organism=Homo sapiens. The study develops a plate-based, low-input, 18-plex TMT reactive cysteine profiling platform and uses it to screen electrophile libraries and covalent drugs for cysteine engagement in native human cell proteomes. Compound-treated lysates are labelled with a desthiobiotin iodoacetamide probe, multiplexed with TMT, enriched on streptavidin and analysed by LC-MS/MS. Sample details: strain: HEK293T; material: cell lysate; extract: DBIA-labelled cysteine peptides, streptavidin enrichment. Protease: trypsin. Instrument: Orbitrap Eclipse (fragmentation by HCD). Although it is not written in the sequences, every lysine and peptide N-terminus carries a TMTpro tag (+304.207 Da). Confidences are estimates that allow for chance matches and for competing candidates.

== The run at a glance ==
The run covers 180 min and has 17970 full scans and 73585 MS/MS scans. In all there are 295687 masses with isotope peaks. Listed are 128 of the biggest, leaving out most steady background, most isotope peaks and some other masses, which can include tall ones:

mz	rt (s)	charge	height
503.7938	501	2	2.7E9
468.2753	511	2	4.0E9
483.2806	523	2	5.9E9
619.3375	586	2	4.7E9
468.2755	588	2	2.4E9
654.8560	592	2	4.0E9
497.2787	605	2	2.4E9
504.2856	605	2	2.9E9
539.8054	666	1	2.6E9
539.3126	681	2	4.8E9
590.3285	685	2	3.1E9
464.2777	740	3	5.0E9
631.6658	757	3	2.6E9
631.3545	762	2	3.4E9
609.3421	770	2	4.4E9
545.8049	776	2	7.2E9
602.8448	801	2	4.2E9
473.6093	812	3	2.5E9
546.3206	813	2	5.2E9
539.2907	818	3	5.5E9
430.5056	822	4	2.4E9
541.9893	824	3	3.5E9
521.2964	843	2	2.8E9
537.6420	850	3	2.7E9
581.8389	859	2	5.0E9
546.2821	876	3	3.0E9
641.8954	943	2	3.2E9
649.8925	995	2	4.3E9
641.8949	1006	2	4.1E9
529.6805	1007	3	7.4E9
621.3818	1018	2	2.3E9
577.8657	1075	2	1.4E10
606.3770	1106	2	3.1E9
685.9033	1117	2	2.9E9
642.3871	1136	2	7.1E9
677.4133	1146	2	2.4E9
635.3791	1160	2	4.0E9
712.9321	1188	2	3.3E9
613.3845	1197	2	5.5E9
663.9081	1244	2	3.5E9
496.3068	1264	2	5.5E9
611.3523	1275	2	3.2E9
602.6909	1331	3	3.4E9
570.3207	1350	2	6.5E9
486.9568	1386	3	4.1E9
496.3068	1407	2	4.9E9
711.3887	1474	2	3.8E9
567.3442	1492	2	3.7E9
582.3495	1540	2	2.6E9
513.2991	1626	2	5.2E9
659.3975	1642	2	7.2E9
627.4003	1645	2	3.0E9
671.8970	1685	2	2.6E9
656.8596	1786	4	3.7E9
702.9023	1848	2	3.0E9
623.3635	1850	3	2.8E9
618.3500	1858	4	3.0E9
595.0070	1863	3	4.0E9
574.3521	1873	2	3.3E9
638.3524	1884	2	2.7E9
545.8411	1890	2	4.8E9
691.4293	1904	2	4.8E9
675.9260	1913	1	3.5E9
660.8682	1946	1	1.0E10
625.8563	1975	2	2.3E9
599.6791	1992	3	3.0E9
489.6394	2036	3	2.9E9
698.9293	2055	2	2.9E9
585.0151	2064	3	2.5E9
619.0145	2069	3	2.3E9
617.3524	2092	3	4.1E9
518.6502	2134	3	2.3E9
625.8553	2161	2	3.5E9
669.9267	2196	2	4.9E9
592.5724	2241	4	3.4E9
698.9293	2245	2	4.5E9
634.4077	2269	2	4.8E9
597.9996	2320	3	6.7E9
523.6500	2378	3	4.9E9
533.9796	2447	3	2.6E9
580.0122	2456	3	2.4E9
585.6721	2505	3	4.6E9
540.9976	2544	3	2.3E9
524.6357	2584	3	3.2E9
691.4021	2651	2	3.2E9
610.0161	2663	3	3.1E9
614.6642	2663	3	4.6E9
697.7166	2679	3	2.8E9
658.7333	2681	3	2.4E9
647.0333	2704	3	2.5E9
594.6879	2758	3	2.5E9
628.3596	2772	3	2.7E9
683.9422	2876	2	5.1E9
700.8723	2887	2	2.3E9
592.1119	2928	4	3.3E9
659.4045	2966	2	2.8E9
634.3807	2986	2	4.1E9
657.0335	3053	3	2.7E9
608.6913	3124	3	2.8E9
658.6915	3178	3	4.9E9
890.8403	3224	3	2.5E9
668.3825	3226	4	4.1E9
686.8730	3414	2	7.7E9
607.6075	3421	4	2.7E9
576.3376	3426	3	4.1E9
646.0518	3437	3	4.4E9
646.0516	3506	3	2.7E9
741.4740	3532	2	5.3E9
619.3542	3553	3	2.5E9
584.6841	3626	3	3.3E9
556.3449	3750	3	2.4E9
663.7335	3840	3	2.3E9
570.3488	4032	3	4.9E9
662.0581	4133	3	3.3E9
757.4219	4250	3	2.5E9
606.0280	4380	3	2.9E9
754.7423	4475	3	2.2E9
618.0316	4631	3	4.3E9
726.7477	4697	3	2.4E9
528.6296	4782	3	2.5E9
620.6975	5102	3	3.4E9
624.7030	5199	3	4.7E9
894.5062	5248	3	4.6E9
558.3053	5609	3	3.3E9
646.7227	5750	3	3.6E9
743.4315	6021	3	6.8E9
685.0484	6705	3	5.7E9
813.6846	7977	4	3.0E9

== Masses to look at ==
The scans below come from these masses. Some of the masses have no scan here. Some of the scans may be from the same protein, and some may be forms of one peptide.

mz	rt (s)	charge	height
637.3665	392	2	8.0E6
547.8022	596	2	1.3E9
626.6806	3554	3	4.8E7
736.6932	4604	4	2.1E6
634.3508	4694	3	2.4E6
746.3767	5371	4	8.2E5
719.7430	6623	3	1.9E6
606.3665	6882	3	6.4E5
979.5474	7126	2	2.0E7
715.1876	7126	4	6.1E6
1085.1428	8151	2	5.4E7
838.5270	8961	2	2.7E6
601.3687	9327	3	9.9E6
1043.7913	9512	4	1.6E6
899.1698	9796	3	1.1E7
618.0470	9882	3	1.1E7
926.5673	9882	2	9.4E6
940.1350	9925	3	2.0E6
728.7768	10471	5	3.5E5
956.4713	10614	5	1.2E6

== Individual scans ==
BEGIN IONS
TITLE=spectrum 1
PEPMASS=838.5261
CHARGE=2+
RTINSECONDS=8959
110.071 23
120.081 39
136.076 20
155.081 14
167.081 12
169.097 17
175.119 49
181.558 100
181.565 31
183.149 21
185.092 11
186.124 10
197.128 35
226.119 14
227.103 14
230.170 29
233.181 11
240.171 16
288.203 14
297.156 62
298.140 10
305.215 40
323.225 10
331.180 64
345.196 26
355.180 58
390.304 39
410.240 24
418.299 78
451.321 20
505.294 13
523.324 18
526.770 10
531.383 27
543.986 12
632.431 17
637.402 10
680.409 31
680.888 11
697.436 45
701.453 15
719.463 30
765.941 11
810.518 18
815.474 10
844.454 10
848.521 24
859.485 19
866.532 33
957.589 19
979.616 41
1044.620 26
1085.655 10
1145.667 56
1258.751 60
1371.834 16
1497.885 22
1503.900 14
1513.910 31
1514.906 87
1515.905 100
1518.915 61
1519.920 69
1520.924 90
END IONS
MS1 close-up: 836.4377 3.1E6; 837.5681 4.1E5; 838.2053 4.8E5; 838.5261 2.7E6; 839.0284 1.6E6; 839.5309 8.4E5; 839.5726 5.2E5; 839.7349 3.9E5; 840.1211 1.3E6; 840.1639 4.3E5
Best match: LLTSFLPAQLLR, probability 99%
Protein: Amino acid transporter heavy chain SLC3A2 (SLC3A2, P08195)
Ion assignments: 175.119 = y1+, 288.203 = y2+, 697.436 = y6+, 810.518 = y7+, 957.589 = y8+, 1044.620 = y9+, 1145.667 = y10+, 1258.751 = y11+, 418.299 = b1+, 531.383 = b2+, 632.431 = b3+, 719.463 = b4+, 866.532 = b5+, 979.616 = b6+, 680.409 = y6-NH3+, 701.453 = b4-H2O+, 848.521 = b5-H2O+, 390.304 = a1+, 297.156 = int. PAQ, 410.240 = int. LPAQ, 523.324 = int. PAQLL, 120.081 = immonium F, 305.215 = tag ion

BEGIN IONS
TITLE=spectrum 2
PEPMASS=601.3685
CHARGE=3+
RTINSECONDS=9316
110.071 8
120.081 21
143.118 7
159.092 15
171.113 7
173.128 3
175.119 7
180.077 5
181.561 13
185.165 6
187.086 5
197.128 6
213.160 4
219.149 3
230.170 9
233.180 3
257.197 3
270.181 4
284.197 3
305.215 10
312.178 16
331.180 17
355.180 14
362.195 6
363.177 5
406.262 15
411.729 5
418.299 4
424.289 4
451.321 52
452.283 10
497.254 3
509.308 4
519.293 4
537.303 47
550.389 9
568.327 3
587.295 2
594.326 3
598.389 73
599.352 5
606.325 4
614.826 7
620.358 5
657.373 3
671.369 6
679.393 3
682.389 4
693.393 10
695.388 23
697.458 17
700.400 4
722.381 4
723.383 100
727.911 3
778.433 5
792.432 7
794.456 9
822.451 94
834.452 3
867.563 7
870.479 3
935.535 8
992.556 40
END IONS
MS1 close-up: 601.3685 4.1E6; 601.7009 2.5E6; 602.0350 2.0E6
Best match: TMWVIGLVFK, probability 99%
Protein: Poly(A) polymerase alpha (PAPOLA, P51003)
Ion assignments: 451.321 = y1+, 598.389 = y2+, 697.458 = y3+, 867.563 = y5+, 406.262 = b1+, 537.303 = b2+, 723.383 = b3+, 822.451 = b4+, 935.535 = b5+, 992.556 = b6+, 519.293 = b2-H2O+, 509.308 = a2+, 695.388 = a3+, 794.456 = a4+, 143.118 = int. IG-CO, 171.113 = int. IG, 185.165 = int. VI-CO, 213.160 = int. VI, 270.181 = int. VIG, 284.197 = int. IGL, 120.081 = immonium F, 159.092 = immonium W, 305.215 = tag ion

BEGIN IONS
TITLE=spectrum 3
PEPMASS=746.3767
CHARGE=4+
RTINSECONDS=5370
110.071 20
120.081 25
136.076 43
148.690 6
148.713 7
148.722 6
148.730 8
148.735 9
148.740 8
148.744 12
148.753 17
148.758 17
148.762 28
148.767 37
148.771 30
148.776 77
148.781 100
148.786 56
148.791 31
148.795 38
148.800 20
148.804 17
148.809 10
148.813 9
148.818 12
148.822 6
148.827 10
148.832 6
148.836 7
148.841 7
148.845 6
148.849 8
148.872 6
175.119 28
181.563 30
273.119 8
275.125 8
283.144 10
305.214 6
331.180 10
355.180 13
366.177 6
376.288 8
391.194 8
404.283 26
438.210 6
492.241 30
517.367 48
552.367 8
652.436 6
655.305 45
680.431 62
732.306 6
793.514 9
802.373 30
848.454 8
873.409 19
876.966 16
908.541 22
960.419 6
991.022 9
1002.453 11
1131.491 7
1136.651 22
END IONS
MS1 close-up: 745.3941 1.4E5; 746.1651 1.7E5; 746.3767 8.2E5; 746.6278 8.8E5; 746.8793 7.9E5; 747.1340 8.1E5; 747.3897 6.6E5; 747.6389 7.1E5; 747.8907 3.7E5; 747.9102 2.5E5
Best match: VLYIDIDIHHGDGVEEAFYTTDR, probability 99%
Protein: Histone deacetylase 1 (HDAC1, Q13547) (or a close relative)
Ion assignments: 175.119 = y1+, 391.194 = y3+, 492.241 = y4+, 655.305 = y5+, 802.373 = y6+, 873.409 = y7+, 1002.453 = y8+, 1131.491 = y9+, 404.283 = b1+, 517.367 = b2+, 680.431 = b3+, 793.514 = b4+, 908.541 = b5+, 1136.651 = b7+, 848.454 = b12++, 876.966 = b13++, 991.022 = b15++, 273.119 = y2-NH3+, 376.288 = a1+, 652.436 = a3+, 275.125 = int. HH, 366.177 = int. DIH, 110.071 = immonium H, 120.081 = immonium F, 136.076 = immonium Y, 305.214 = tag ion

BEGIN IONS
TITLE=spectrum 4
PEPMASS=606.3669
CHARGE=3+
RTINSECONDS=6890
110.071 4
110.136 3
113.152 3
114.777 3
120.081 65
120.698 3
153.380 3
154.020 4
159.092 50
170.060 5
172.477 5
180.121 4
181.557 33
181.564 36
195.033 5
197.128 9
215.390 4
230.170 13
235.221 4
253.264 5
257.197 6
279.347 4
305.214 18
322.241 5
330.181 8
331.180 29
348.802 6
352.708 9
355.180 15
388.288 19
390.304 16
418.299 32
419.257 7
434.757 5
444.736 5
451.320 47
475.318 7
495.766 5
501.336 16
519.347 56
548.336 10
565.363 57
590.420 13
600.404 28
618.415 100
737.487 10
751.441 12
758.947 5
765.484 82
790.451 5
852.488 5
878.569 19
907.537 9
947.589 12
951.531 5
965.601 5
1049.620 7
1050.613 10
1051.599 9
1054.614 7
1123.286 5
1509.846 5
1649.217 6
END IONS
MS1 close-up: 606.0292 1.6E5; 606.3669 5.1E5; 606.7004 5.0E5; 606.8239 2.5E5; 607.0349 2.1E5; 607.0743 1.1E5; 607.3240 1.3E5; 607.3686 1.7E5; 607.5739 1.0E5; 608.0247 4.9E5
Best match: ITVFLSTWNK, probability 99%
Protein: E3 ubiquitin-protein ligase RNF213 (RNF213, Q63HN8)
Ion assignments: 451.320 = y1+, 565.363 = y2+, 751.441 = y3+, 852.488 = y4+, 418.299 = b1+, 519.347 = b2+, 618.415 = b3+, 765.484 = b4+, 878.569 = b5+, 965.601 = b6+, 548.336 = y2-NH3+, 501.336 = b2-H2O+, 600.404 = b3-H2O+, 947.589 = b6-H2O+, 390.304 = a1+, 590.420 = a3+, 737.487 = a4+, 120.081 = immonium F, 159.092 = immonium W, 305.214 = tag ion

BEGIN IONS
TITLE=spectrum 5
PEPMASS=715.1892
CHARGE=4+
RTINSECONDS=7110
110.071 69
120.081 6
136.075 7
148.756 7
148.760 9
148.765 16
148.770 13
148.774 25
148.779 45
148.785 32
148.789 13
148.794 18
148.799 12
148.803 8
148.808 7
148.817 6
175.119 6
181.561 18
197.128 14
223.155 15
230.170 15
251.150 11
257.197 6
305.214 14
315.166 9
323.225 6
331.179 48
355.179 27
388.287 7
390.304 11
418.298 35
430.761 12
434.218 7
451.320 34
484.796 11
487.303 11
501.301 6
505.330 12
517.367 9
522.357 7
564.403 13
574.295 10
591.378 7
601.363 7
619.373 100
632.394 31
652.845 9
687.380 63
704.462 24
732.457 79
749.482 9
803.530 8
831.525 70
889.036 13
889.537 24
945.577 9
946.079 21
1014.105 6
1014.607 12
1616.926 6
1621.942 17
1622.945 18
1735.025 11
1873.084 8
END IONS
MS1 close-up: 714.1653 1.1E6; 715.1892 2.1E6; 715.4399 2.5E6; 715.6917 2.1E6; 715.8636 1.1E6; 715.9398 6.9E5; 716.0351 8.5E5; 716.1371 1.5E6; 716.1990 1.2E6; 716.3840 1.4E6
Best match: ISNIVHISNLVRPFTLGQLK, probability 99%
Protein: Apoptotic chromatin condensation inducer in the nucleus (ACIN1, Q9UKV3)
Ion assignments: 451.320 = y1+, 564.403 = y2+, 749.482 = y4+, 889.036 = y13++, 945.577 = y14++, 1014.105 = y15++, 418.298 = b1+, 505.330 = b2+, 619.373 = b3+, 732.457 = b4+, 831.525 = b5+, 484.796 = b6++, 601.363 = b3-H2O+, 390.304 = a1+, 591.378 = a3+, 704.462 = a4+, 803.530 = a5+, 223.155 = int. HI-CO, 251.150 = int. HI, 315.166 = int. SNI, 110.071 = immonium H, 120.081 = immonium F, 305.214 = tag ion, 889.537 = y13++ isotope, 946.079 = y14++ isotope, 1014.607 = y15++ isotope

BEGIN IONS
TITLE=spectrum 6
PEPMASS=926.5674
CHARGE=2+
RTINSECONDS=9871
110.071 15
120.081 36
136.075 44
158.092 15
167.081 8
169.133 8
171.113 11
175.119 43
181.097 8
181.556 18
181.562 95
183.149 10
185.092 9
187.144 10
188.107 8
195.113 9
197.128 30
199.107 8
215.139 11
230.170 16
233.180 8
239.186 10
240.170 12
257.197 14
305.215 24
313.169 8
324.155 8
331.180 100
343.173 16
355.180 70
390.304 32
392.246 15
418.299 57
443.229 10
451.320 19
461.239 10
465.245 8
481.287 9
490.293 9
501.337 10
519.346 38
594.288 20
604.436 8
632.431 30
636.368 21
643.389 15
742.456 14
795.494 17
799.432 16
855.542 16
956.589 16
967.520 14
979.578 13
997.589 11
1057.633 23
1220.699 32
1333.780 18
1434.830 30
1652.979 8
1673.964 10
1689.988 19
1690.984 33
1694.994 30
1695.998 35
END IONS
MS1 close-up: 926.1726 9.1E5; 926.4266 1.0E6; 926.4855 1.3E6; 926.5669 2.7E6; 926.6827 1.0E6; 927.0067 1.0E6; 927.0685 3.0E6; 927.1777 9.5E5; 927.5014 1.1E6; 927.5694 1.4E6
Best match: LTIYTTLVGLLNAR, probability 99%
Protein: Nuclear cap-binding protein subunit 1 (NCBP1, Q09161)
Ion assignments: 175.119 = y1+, 643.389 = y6+, 742.456 = y7+, 855.542 = y8+, 956.589 = y9+, 1057.633 = y10+, 1220.699 = y11+, 1333.780 = y12+, 1434.830 = y13+, 418.299 = b1+, 519.346 = b2+, 632.431 = b3+, 795.494 = b4+, 997.589 = b6+, 158.092 = y1-NH3+, 343.173 = y3-NH3+, 501.337 = b2-H2O+, 979.578 = b6-H2O+, 390.304 = a1+, 604.436 = a3+, 136.075 = immonium Y, 305.215 = tag ion

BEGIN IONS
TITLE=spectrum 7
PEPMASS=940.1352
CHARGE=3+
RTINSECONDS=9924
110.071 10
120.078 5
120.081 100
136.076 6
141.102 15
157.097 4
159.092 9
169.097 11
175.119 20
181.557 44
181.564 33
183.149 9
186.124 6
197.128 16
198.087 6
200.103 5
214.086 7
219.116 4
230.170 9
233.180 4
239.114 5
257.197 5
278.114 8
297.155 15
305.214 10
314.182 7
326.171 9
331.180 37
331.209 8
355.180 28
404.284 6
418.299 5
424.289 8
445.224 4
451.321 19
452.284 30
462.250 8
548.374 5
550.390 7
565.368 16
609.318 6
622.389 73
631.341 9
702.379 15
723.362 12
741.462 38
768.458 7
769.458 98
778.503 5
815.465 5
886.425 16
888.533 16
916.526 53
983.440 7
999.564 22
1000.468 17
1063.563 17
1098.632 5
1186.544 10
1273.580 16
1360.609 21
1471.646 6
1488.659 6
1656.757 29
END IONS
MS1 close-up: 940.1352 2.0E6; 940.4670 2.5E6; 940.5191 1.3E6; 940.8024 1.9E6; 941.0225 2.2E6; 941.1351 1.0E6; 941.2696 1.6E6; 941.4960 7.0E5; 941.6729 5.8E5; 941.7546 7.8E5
Best match: FLGFFM[+15.9949]VPAQSSWNYNFMGVR, probability 99%
Protein: Pre-mRNA-processing-splicing factor 8 (PRPF8, Q6P2Q9)
Ion assignments: 175.119 = y1+, 331.209 = y3+, 462.250 = y4+, 609.318 = y5+, 723.362 = y6+, 886.425 = y7+, 1000.468 = y8+, 1186.544 = y9+, 1273.580 = y10+, 1360.609 = y11+, 1488.659 = y12+, 1656.757 = y14+, 452.284 = b1+, 565.368 = b2+, 622.389 = b3+, 769.458 = b4+, 916.526 = b5+, 1063.563 = b6+, 314.182 = y3-NH3+, 445.224 = y4-NH3+, 983.440 = y8-NH3+, 1471.646 = y12-NH3+, 999.564 = b6-CH4SO+, 1098.632 = b7-CH4SO+, 424.289 = a1+, 741.462 = a4+, 888.533 = a5+, 141.102 = int. PA-CO, 157.097 = int. GV, 169.097 = int. PA, 197.128 = int. VP, 200.103 = int. AQ, 278.114 = int. NY, 297.155 = int. PAQ, 120.081 = immonium F, 136.076 = immonium Y, 159.092 = immonium W, 305.214 = tag ion

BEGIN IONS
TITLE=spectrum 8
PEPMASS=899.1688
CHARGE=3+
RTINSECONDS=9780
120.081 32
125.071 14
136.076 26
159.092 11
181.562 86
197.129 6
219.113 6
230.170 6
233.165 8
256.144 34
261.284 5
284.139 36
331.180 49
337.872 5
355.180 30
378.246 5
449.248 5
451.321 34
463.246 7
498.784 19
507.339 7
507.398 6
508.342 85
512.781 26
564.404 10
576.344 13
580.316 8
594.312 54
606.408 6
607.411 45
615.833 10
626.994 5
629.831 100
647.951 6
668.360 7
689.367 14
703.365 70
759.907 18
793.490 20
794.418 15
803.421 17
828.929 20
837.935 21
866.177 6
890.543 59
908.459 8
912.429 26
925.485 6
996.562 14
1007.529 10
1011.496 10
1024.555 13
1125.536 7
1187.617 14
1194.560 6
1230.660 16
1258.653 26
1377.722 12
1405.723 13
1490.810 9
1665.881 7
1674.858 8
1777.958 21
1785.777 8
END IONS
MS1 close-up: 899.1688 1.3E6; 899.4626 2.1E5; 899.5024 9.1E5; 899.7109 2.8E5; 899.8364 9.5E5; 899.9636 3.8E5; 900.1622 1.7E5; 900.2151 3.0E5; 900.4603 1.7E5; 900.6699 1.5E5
Best match: RDWYVYAFLSSLPWVGK, probability 99%
Protein: Nuclear cap-binding protein subunit 1 (NCBP1, Q09161)
Ion assignments: 451.321 = y1+, 508.342 = y2+, 607.411 = y3+, 793.490 = y4+, 890.543 = y5+, 576.344 = b2+, 925.485 = b4+, 463.246 = b4++, 1024.555 = b5+, 512.781 = b5++, 1187.617 = b6+, 594.312 = b6++, 1258.653 = b7+, 629.831 = b7++, 1405.723 = b8+, 703.365 = b8++, 759.907 = b9++, 803.421 = b10++, 908.459 = b4-NH3+, 1007.529 = b5-NH3+, 794.418 = b10-H2O++, 1674.858 = b11-H2O+, 837.935 = b11-H2O++, 996.562 = a5+, 1230.660 = a7+, 1377.722 = a8+, 219.113 = int. AF, 256.144 = int. PW-CO, 284.139 = int. PW, 120.081 = immonium F, 136.076 = immonium Y, 159.092 = immonium W

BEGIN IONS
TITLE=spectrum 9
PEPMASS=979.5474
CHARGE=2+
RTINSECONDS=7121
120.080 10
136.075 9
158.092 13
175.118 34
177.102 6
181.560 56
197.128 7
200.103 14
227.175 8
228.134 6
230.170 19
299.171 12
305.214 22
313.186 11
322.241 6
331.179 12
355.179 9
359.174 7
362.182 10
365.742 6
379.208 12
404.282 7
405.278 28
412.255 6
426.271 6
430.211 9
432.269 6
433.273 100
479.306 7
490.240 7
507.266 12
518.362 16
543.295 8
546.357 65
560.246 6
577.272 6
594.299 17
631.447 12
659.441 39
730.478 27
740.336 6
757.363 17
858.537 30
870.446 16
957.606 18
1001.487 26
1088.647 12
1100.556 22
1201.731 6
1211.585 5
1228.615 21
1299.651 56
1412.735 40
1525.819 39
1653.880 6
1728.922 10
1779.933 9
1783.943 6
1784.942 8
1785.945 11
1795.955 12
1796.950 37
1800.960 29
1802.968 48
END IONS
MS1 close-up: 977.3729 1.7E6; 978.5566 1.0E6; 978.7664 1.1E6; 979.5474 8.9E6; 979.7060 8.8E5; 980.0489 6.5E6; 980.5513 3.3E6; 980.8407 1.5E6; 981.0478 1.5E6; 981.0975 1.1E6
Best match: QLIAQVMLYSQGFR, probability 99%
Protein: Cytoplasmic dynein 1 heavy chain 1 (DYNC1H1, Q14204)
Ion assignments: 175.118 = y1+, 379.208 = y3+, 507.266 = y4+, 594.299 = y5+, 757.363 = y6+, 870.446 = y7+, 1001.487 = y8+, 1100.556 = y9+, 1228.615 = y10+, 1299.651 = y11+, 1412.735 = y12+, 1525.819 = y13+, 433.273 = b1+, 546.357 = b2+, 659.441 = b3+, 730.478 = b4+, 858.537 = b5+, 957.606 = b6+, 1088.647 = b7+, 1201.731 = b8+, 158.092 = y1-NH3+, 362.182 = y3-NH3+, 490.240 = y4-NH3+, 577.272 = y5-NH3+, 740.336 = y6-NH3+, 1211.585 = y10-NH3+, 405.278 = a1+, 518.362 = a2+, 631.447 = a3+, 200.103 = int. AQ, 227.175 = int. LI, 228.134 = int. QV, 299.171 = int. AQV, 313.186 = int. IAQ, 359.174 = int. QVM, 412.255 = int. IAQV, 426.271 = int. LIAQ, 430.211 = int. AQVM, 120.080 = immonium F, 136.075 = immonium Y, 305.214 = tag ion

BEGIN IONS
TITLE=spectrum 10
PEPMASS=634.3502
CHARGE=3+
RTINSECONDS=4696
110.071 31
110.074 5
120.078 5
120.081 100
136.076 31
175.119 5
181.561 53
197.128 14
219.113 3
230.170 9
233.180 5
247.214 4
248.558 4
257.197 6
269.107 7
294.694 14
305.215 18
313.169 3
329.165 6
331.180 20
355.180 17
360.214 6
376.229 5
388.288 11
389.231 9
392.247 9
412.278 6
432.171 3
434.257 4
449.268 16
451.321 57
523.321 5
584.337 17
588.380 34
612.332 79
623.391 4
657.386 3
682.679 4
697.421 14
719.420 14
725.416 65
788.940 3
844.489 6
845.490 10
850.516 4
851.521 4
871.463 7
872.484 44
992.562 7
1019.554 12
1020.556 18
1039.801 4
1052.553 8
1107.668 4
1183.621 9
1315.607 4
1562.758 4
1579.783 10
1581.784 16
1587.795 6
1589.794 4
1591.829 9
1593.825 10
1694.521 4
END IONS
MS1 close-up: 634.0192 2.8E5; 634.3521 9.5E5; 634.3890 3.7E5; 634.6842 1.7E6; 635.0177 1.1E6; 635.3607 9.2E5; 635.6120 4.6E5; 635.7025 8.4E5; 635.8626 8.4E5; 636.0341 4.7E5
Best match: SGYIFFYMHK, probability 99%
Protein: Ubiquitin carboxyl-terminal hydrolase 37 (USP37, Q86T82)
Ion assignments: 451.321 = y1+, 588.380 = y2+, 294.694 = y2++, 719.420 = y3+, 360.214 = y3++, 392.247 = b1+, 449.268 = b2+, 612.332 = b3+, 725.416 = b4+, 872.484 = b5+, 1019.554 = b6+, 584.337 = a3+, 697.421 = a4+, 844.489 = a5+, 269.107 = int. MH, 432.171 = int. YMH, 110.071 = immonium H, 120.081 = immonium F, 136.076 = immonium Y, 305.215 = tag ion

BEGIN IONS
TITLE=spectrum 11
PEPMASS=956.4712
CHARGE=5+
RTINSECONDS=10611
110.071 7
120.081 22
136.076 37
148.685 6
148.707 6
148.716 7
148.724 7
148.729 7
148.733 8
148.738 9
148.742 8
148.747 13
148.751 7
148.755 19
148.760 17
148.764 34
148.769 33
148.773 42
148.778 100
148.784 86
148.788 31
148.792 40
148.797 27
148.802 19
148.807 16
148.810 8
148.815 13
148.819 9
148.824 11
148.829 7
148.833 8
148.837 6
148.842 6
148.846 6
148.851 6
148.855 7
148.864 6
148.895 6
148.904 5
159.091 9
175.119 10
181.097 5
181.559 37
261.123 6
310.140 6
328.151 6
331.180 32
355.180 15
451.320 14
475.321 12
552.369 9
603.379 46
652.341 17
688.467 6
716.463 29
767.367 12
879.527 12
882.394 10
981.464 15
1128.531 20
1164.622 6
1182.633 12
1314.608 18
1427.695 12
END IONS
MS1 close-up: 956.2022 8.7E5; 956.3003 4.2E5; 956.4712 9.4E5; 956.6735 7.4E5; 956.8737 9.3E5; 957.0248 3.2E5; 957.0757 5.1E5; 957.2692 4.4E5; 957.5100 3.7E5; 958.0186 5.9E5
Best match: GLQLYSSEPTEPYLSSQNYGELFSNQIIWFVDDTNVYR at M+1, probability 35%; else GLQLYSSEPTEPYLSSQNYGELFSN[+0.9840]QIIWFVDDTNVYR, probability 20%; else GLQLYSSEPTEPYLSSQN[+0.9840]YGELFSNQIIWFVDDTNVYR, probability 20%; else GLQLYSSEPTEPYLSSQNYGELFSNQ[+0.9840]IIWFVDDTNVYR, probability 5%; else something else, probability 20%
The 1 Da shift has two readings: isotope or deamidation.
Protein: Pre-mRNA-processing-splicing factor 8 (PRPF8, Q6P2Q9)
Ion assignments (top candidate): 175.119 = y1+, 652.341 = y5+, 767.367 = y6+, 882.394 = y7+, 981.464 = y8+, 1128.531 = y9+, 1314.608 = y10+, 1427.695 = y11+, 475.321 = b2+, 603.379 = b3+, 716.463 = b4+, 879.527 = b5+, 1182.633 = b8+, 1164.622 = b8-H2O+, 688.467 = a4+, 310.140 = int. EPT-H2O, 328.151 = int. EPT, 120.081 = immonium F, 136.076 = immonium Y, 159.091 = immonium W

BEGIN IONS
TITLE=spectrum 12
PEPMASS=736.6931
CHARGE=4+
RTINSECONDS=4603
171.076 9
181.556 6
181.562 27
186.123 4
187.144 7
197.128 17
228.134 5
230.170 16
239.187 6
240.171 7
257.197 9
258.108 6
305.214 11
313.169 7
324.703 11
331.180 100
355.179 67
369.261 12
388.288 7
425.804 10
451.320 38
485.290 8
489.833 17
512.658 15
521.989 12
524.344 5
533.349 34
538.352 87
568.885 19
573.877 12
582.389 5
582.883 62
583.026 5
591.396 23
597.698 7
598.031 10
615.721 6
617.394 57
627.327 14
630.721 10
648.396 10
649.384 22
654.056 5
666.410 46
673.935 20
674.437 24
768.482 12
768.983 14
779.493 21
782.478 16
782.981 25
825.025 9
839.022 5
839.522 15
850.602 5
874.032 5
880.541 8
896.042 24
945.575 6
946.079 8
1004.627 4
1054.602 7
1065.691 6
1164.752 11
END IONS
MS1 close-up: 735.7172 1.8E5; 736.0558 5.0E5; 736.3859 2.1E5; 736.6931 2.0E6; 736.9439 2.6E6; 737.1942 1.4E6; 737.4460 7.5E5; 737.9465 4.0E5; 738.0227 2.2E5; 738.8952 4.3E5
Best match: IKQSVGNKSM[+15.9949]SFPTGK at M+2, probability 45%; else something else, probability 55%
Protein: Exosome complex component 10 (EXOSC10, Q01780), if the peptide is right
Ion assignments: 451.320 = y1+, 850.602 = b2+, 425.804 = b2++, 489.833 = b3++, 1065.691 = b4+, 533.349 = b4++, 1164.752 = b5+, 582.883 = b5++, 524.344 = b4-H2O++, 573.877 = b5-H2O++, 305.214 = tag ion

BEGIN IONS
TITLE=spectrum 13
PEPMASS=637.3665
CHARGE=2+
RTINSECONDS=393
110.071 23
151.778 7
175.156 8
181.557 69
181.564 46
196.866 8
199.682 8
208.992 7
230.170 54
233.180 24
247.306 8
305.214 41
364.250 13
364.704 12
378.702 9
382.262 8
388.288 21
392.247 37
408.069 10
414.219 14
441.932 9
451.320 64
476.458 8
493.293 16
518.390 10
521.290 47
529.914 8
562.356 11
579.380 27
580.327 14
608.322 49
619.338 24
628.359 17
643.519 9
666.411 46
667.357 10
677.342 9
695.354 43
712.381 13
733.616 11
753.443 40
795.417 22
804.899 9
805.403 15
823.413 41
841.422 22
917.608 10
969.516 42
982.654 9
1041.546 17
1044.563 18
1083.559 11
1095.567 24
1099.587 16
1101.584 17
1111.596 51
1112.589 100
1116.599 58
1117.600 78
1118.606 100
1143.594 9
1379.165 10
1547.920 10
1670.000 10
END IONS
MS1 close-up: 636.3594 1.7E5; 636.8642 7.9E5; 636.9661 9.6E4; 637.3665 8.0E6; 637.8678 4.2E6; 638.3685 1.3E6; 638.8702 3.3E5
Best match: STDSGAK, probability 98%
Protein: Zinc finger ZZ-type and EF-hand domain-containing protein 1 (ZZEF1, O43149)
Ion assignments: 451.320 = y1+, 579.380 = y3+, 666.411 = y4+, 392.247 = b1+, 493.293 = b2+, 608.322 = b3+, 695.354 = b4+, 823.413 = b6+, 562.356 = y3-NH3+, 677.342 = b4-H2O+, 805.403 = b6-H2O+, 364.250 = a1+, 580.327 = a3+, 667.357 = a4+, 795.417 = a6+, 628.359 = p-H2O++, 305.214 = tag ion

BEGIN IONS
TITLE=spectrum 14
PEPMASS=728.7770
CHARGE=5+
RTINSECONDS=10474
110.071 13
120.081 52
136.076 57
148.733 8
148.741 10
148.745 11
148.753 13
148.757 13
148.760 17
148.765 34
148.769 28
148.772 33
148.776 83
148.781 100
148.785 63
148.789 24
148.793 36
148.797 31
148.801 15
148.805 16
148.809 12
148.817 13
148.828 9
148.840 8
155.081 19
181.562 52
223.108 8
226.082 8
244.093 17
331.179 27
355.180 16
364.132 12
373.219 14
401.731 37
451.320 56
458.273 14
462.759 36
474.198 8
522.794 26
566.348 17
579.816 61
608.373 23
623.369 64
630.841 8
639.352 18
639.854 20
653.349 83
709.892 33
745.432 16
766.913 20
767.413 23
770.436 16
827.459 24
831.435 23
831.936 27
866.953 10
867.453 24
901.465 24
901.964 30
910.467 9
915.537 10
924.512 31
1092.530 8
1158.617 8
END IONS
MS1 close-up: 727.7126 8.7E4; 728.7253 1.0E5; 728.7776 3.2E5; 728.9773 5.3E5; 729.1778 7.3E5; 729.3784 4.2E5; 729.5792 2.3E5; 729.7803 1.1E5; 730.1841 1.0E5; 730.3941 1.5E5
Best match: GVFHGIENFINEASYMSILGMTPGFGDK, probability 99%
Protein: Glutamate dehydrogenase 1, mitochondrial (GLUD1, P00367)
Ion assignments: 451.320 = y1+, 566.348 = y2+, 623.369 = y3+, 770.436 = y4+, 827.459 = y5+, 924.512 = y6+, 462.759 = y6++, 608.373 = b3+, 745.432 = b4+, 373.219 = b4++, 401.731 = b5++, 915.537 = b6+, 458.273 = b6++, 522.794 = b7++, 1158.617 = b8+, 579.816 = b8++, 653.349 = b9++, 709.892 = b10++, 766.913 = b11++, 831.435 = b12++, 866.953 = b13++, 910.467 = b14++, 901.465 = b14-H2O++, 901.964 = b14-NH3++, 1092.530 = b17-NH3++, 155.081 = int. PG, 226.082 = int. EN-H2O, 244.093 = int. EN, 474.198 = int. PGFGD, 110.071 = immonium H, 120.081 = immonium F, 136.076 = immonium Y, 767.413 = b11++ isotope, 831.936 = b12++ isotope

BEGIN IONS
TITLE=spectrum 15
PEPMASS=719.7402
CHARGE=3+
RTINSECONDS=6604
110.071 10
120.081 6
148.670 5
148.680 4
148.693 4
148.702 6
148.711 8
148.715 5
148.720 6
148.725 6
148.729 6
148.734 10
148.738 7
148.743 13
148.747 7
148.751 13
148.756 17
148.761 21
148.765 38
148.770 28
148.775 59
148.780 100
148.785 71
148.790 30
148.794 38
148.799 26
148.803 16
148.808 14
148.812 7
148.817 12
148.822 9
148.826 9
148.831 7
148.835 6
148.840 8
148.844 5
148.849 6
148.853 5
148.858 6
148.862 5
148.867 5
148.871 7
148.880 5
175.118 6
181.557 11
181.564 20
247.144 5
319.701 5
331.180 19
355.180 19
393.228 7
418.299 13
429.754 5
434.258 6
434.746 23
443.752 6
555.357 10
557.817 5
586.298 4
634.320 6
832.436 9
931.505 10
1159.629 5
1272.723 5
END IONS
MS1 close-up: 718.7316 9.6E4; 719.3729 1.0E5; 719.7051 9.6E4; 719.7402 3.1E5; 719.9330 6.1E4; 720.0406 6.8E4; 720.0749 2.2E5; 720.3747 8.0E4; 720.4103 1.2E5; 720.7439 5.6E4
Best match: LHTETLNIVFVTYFR, probability 90%
Protein: Nucleolar complex protein 3 homolog (NOC3L, Q8WTT2)
Ion assignments: 175.118 = y1+, 586.298 = y4+, 832.436 = y6+, 931.505 = y7+, 418.299 = b1+, 555.357 = b2+, 393.228 = b4++, 443.752 = b5++, 319.701 = b3-H2O++, 434.746 = b5-H2O++, 110.071 = immonium H, 120.081 = immonium F

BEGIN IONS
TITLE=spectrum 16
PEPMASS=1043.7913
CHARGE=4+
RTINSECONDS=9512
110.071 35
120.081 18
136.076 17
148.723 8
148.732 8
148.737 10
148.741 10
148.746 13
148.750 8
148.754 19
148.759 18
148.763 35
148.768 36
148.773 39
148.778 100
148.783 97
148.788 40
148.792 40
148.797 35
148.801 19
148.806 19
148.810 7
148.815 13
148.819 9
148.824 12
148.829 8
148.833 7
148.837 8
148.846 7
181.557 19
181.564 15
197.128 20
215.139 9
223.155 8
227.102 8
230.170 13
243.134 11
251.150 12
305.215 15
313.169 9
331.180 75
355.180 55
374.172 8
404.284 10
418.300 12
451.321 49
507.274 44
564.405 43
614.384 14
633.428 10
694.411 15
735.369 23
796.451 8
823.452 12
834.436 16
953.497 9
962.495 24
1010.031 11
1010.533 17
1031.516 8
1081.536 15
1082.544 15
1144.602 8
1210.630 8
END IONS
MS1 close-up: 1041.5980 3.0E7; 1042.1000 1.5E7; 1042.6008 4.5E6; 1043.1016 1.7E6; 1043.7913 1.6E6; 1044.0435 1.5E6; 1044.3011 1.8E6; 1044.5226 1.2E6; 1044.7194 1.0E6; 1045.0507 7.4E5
Best match: IFEEEEVEFISVPVPEFADSDPANIVHDFNK at M+1, probability 50%; else IFEEEEVEFISVPVPEFADSDPANIVHDFN[+0.9840]K, probability 5%; else something else, probability 45%
The 1 Da shift has two readings: isotope or deamidation.
Protein: Integral membrane protein 2B (ITM2B, Q9Y287), if the peptide is right
Ion assignments (top candidate): 451.321 = y1+, 418.300 = b1+, 694.411 = b3+, 823.452 = b4+, 1081.536 = b6+, 110.071 = immonium H, 120.081 = immonium F, 305.215 = tag ion, 1082.544 = b6+ isotope

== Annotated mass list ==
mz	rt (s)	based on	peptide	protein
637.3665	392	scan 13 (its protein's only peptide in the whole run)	STDSGAK	ZZEF1 (rests on one peptide)
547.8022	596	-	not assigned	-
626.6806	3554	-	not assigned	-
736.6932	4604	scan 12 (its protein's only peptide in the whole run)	IKQSVGNKSM[+15.9949]SFPTGK at M+2 (only a guess)	EXOSC10, if the peptide is right (rests on one peptide)
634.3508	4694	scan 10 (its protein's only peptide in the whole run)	SGYIFFYMHK	USP37 (rests on one peptide)
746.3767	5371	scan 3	VLYIDIDIHHGDGVEEAFYTTDR	HDAC1 (or a close relative)
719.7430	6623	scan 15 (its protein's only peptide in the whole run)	LHTETLNIVFVTYFR	NOC3L (rests on one peptide)
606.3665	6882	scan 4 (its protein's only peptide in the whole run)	ITVFLSTWNK	RNF213 (rests on one peptide)
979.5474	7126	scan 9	QLIAQVMLYSQGFR	DYNC1H1
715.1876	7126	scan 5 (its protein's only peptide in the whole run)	ISNIVHISNLVRPFTLGQLK	ACIN1 (rests on one peptide)
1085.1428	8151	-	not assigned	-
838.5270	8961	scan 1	LLTSFLPAQLLR	SLC3A2
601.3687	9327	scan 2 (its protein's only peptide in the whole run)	TMWVIGLVFK	PAPOLA (rests on one peptide)
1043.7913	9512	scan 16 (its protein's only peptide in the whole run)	IFEEEEVEFISVPVPEFADSDPANIVHDFNK at M+1 (uncertain)	ITM2B, if the peptide is right (rests on one peptide)
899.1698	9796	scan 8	RDWYVYAFLSSLPWVGK	NCBP1
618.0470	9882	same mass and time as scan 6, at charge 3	LTIYTTLVGLLNAR	NCBP1
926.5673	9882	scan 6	LTIYTTLVGLLNAR	NCBP1
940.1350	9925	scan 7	FLGFFM[+15.9949]VPAQSSWNYNFMGVR	PRPF8
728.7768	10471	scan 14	GVFHGIENFINEASYMSILGMTPGFGDK	GLUD1
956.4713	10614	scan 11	GLQLYSSEPTEPYLSSQNYGELFSNQIIWFVDDTNVYR at M+1 (uncertain)	PRPF8

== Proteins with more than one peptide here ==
- Scans 6 and 8: 2 peptides of Nuclear cap-binding protein subunit 1 (NCBP1, Q09161). These scans cover residues 83-96 and 166-182 of its 790 residues.
- Scans 7 and 11: 2 peptides of Pre-mRNA-processing-splicing factor 8 (PRPF8, Q6P2Q9). These scans cover residues 1750-1787 and 2267-2287 of its 2335 residues.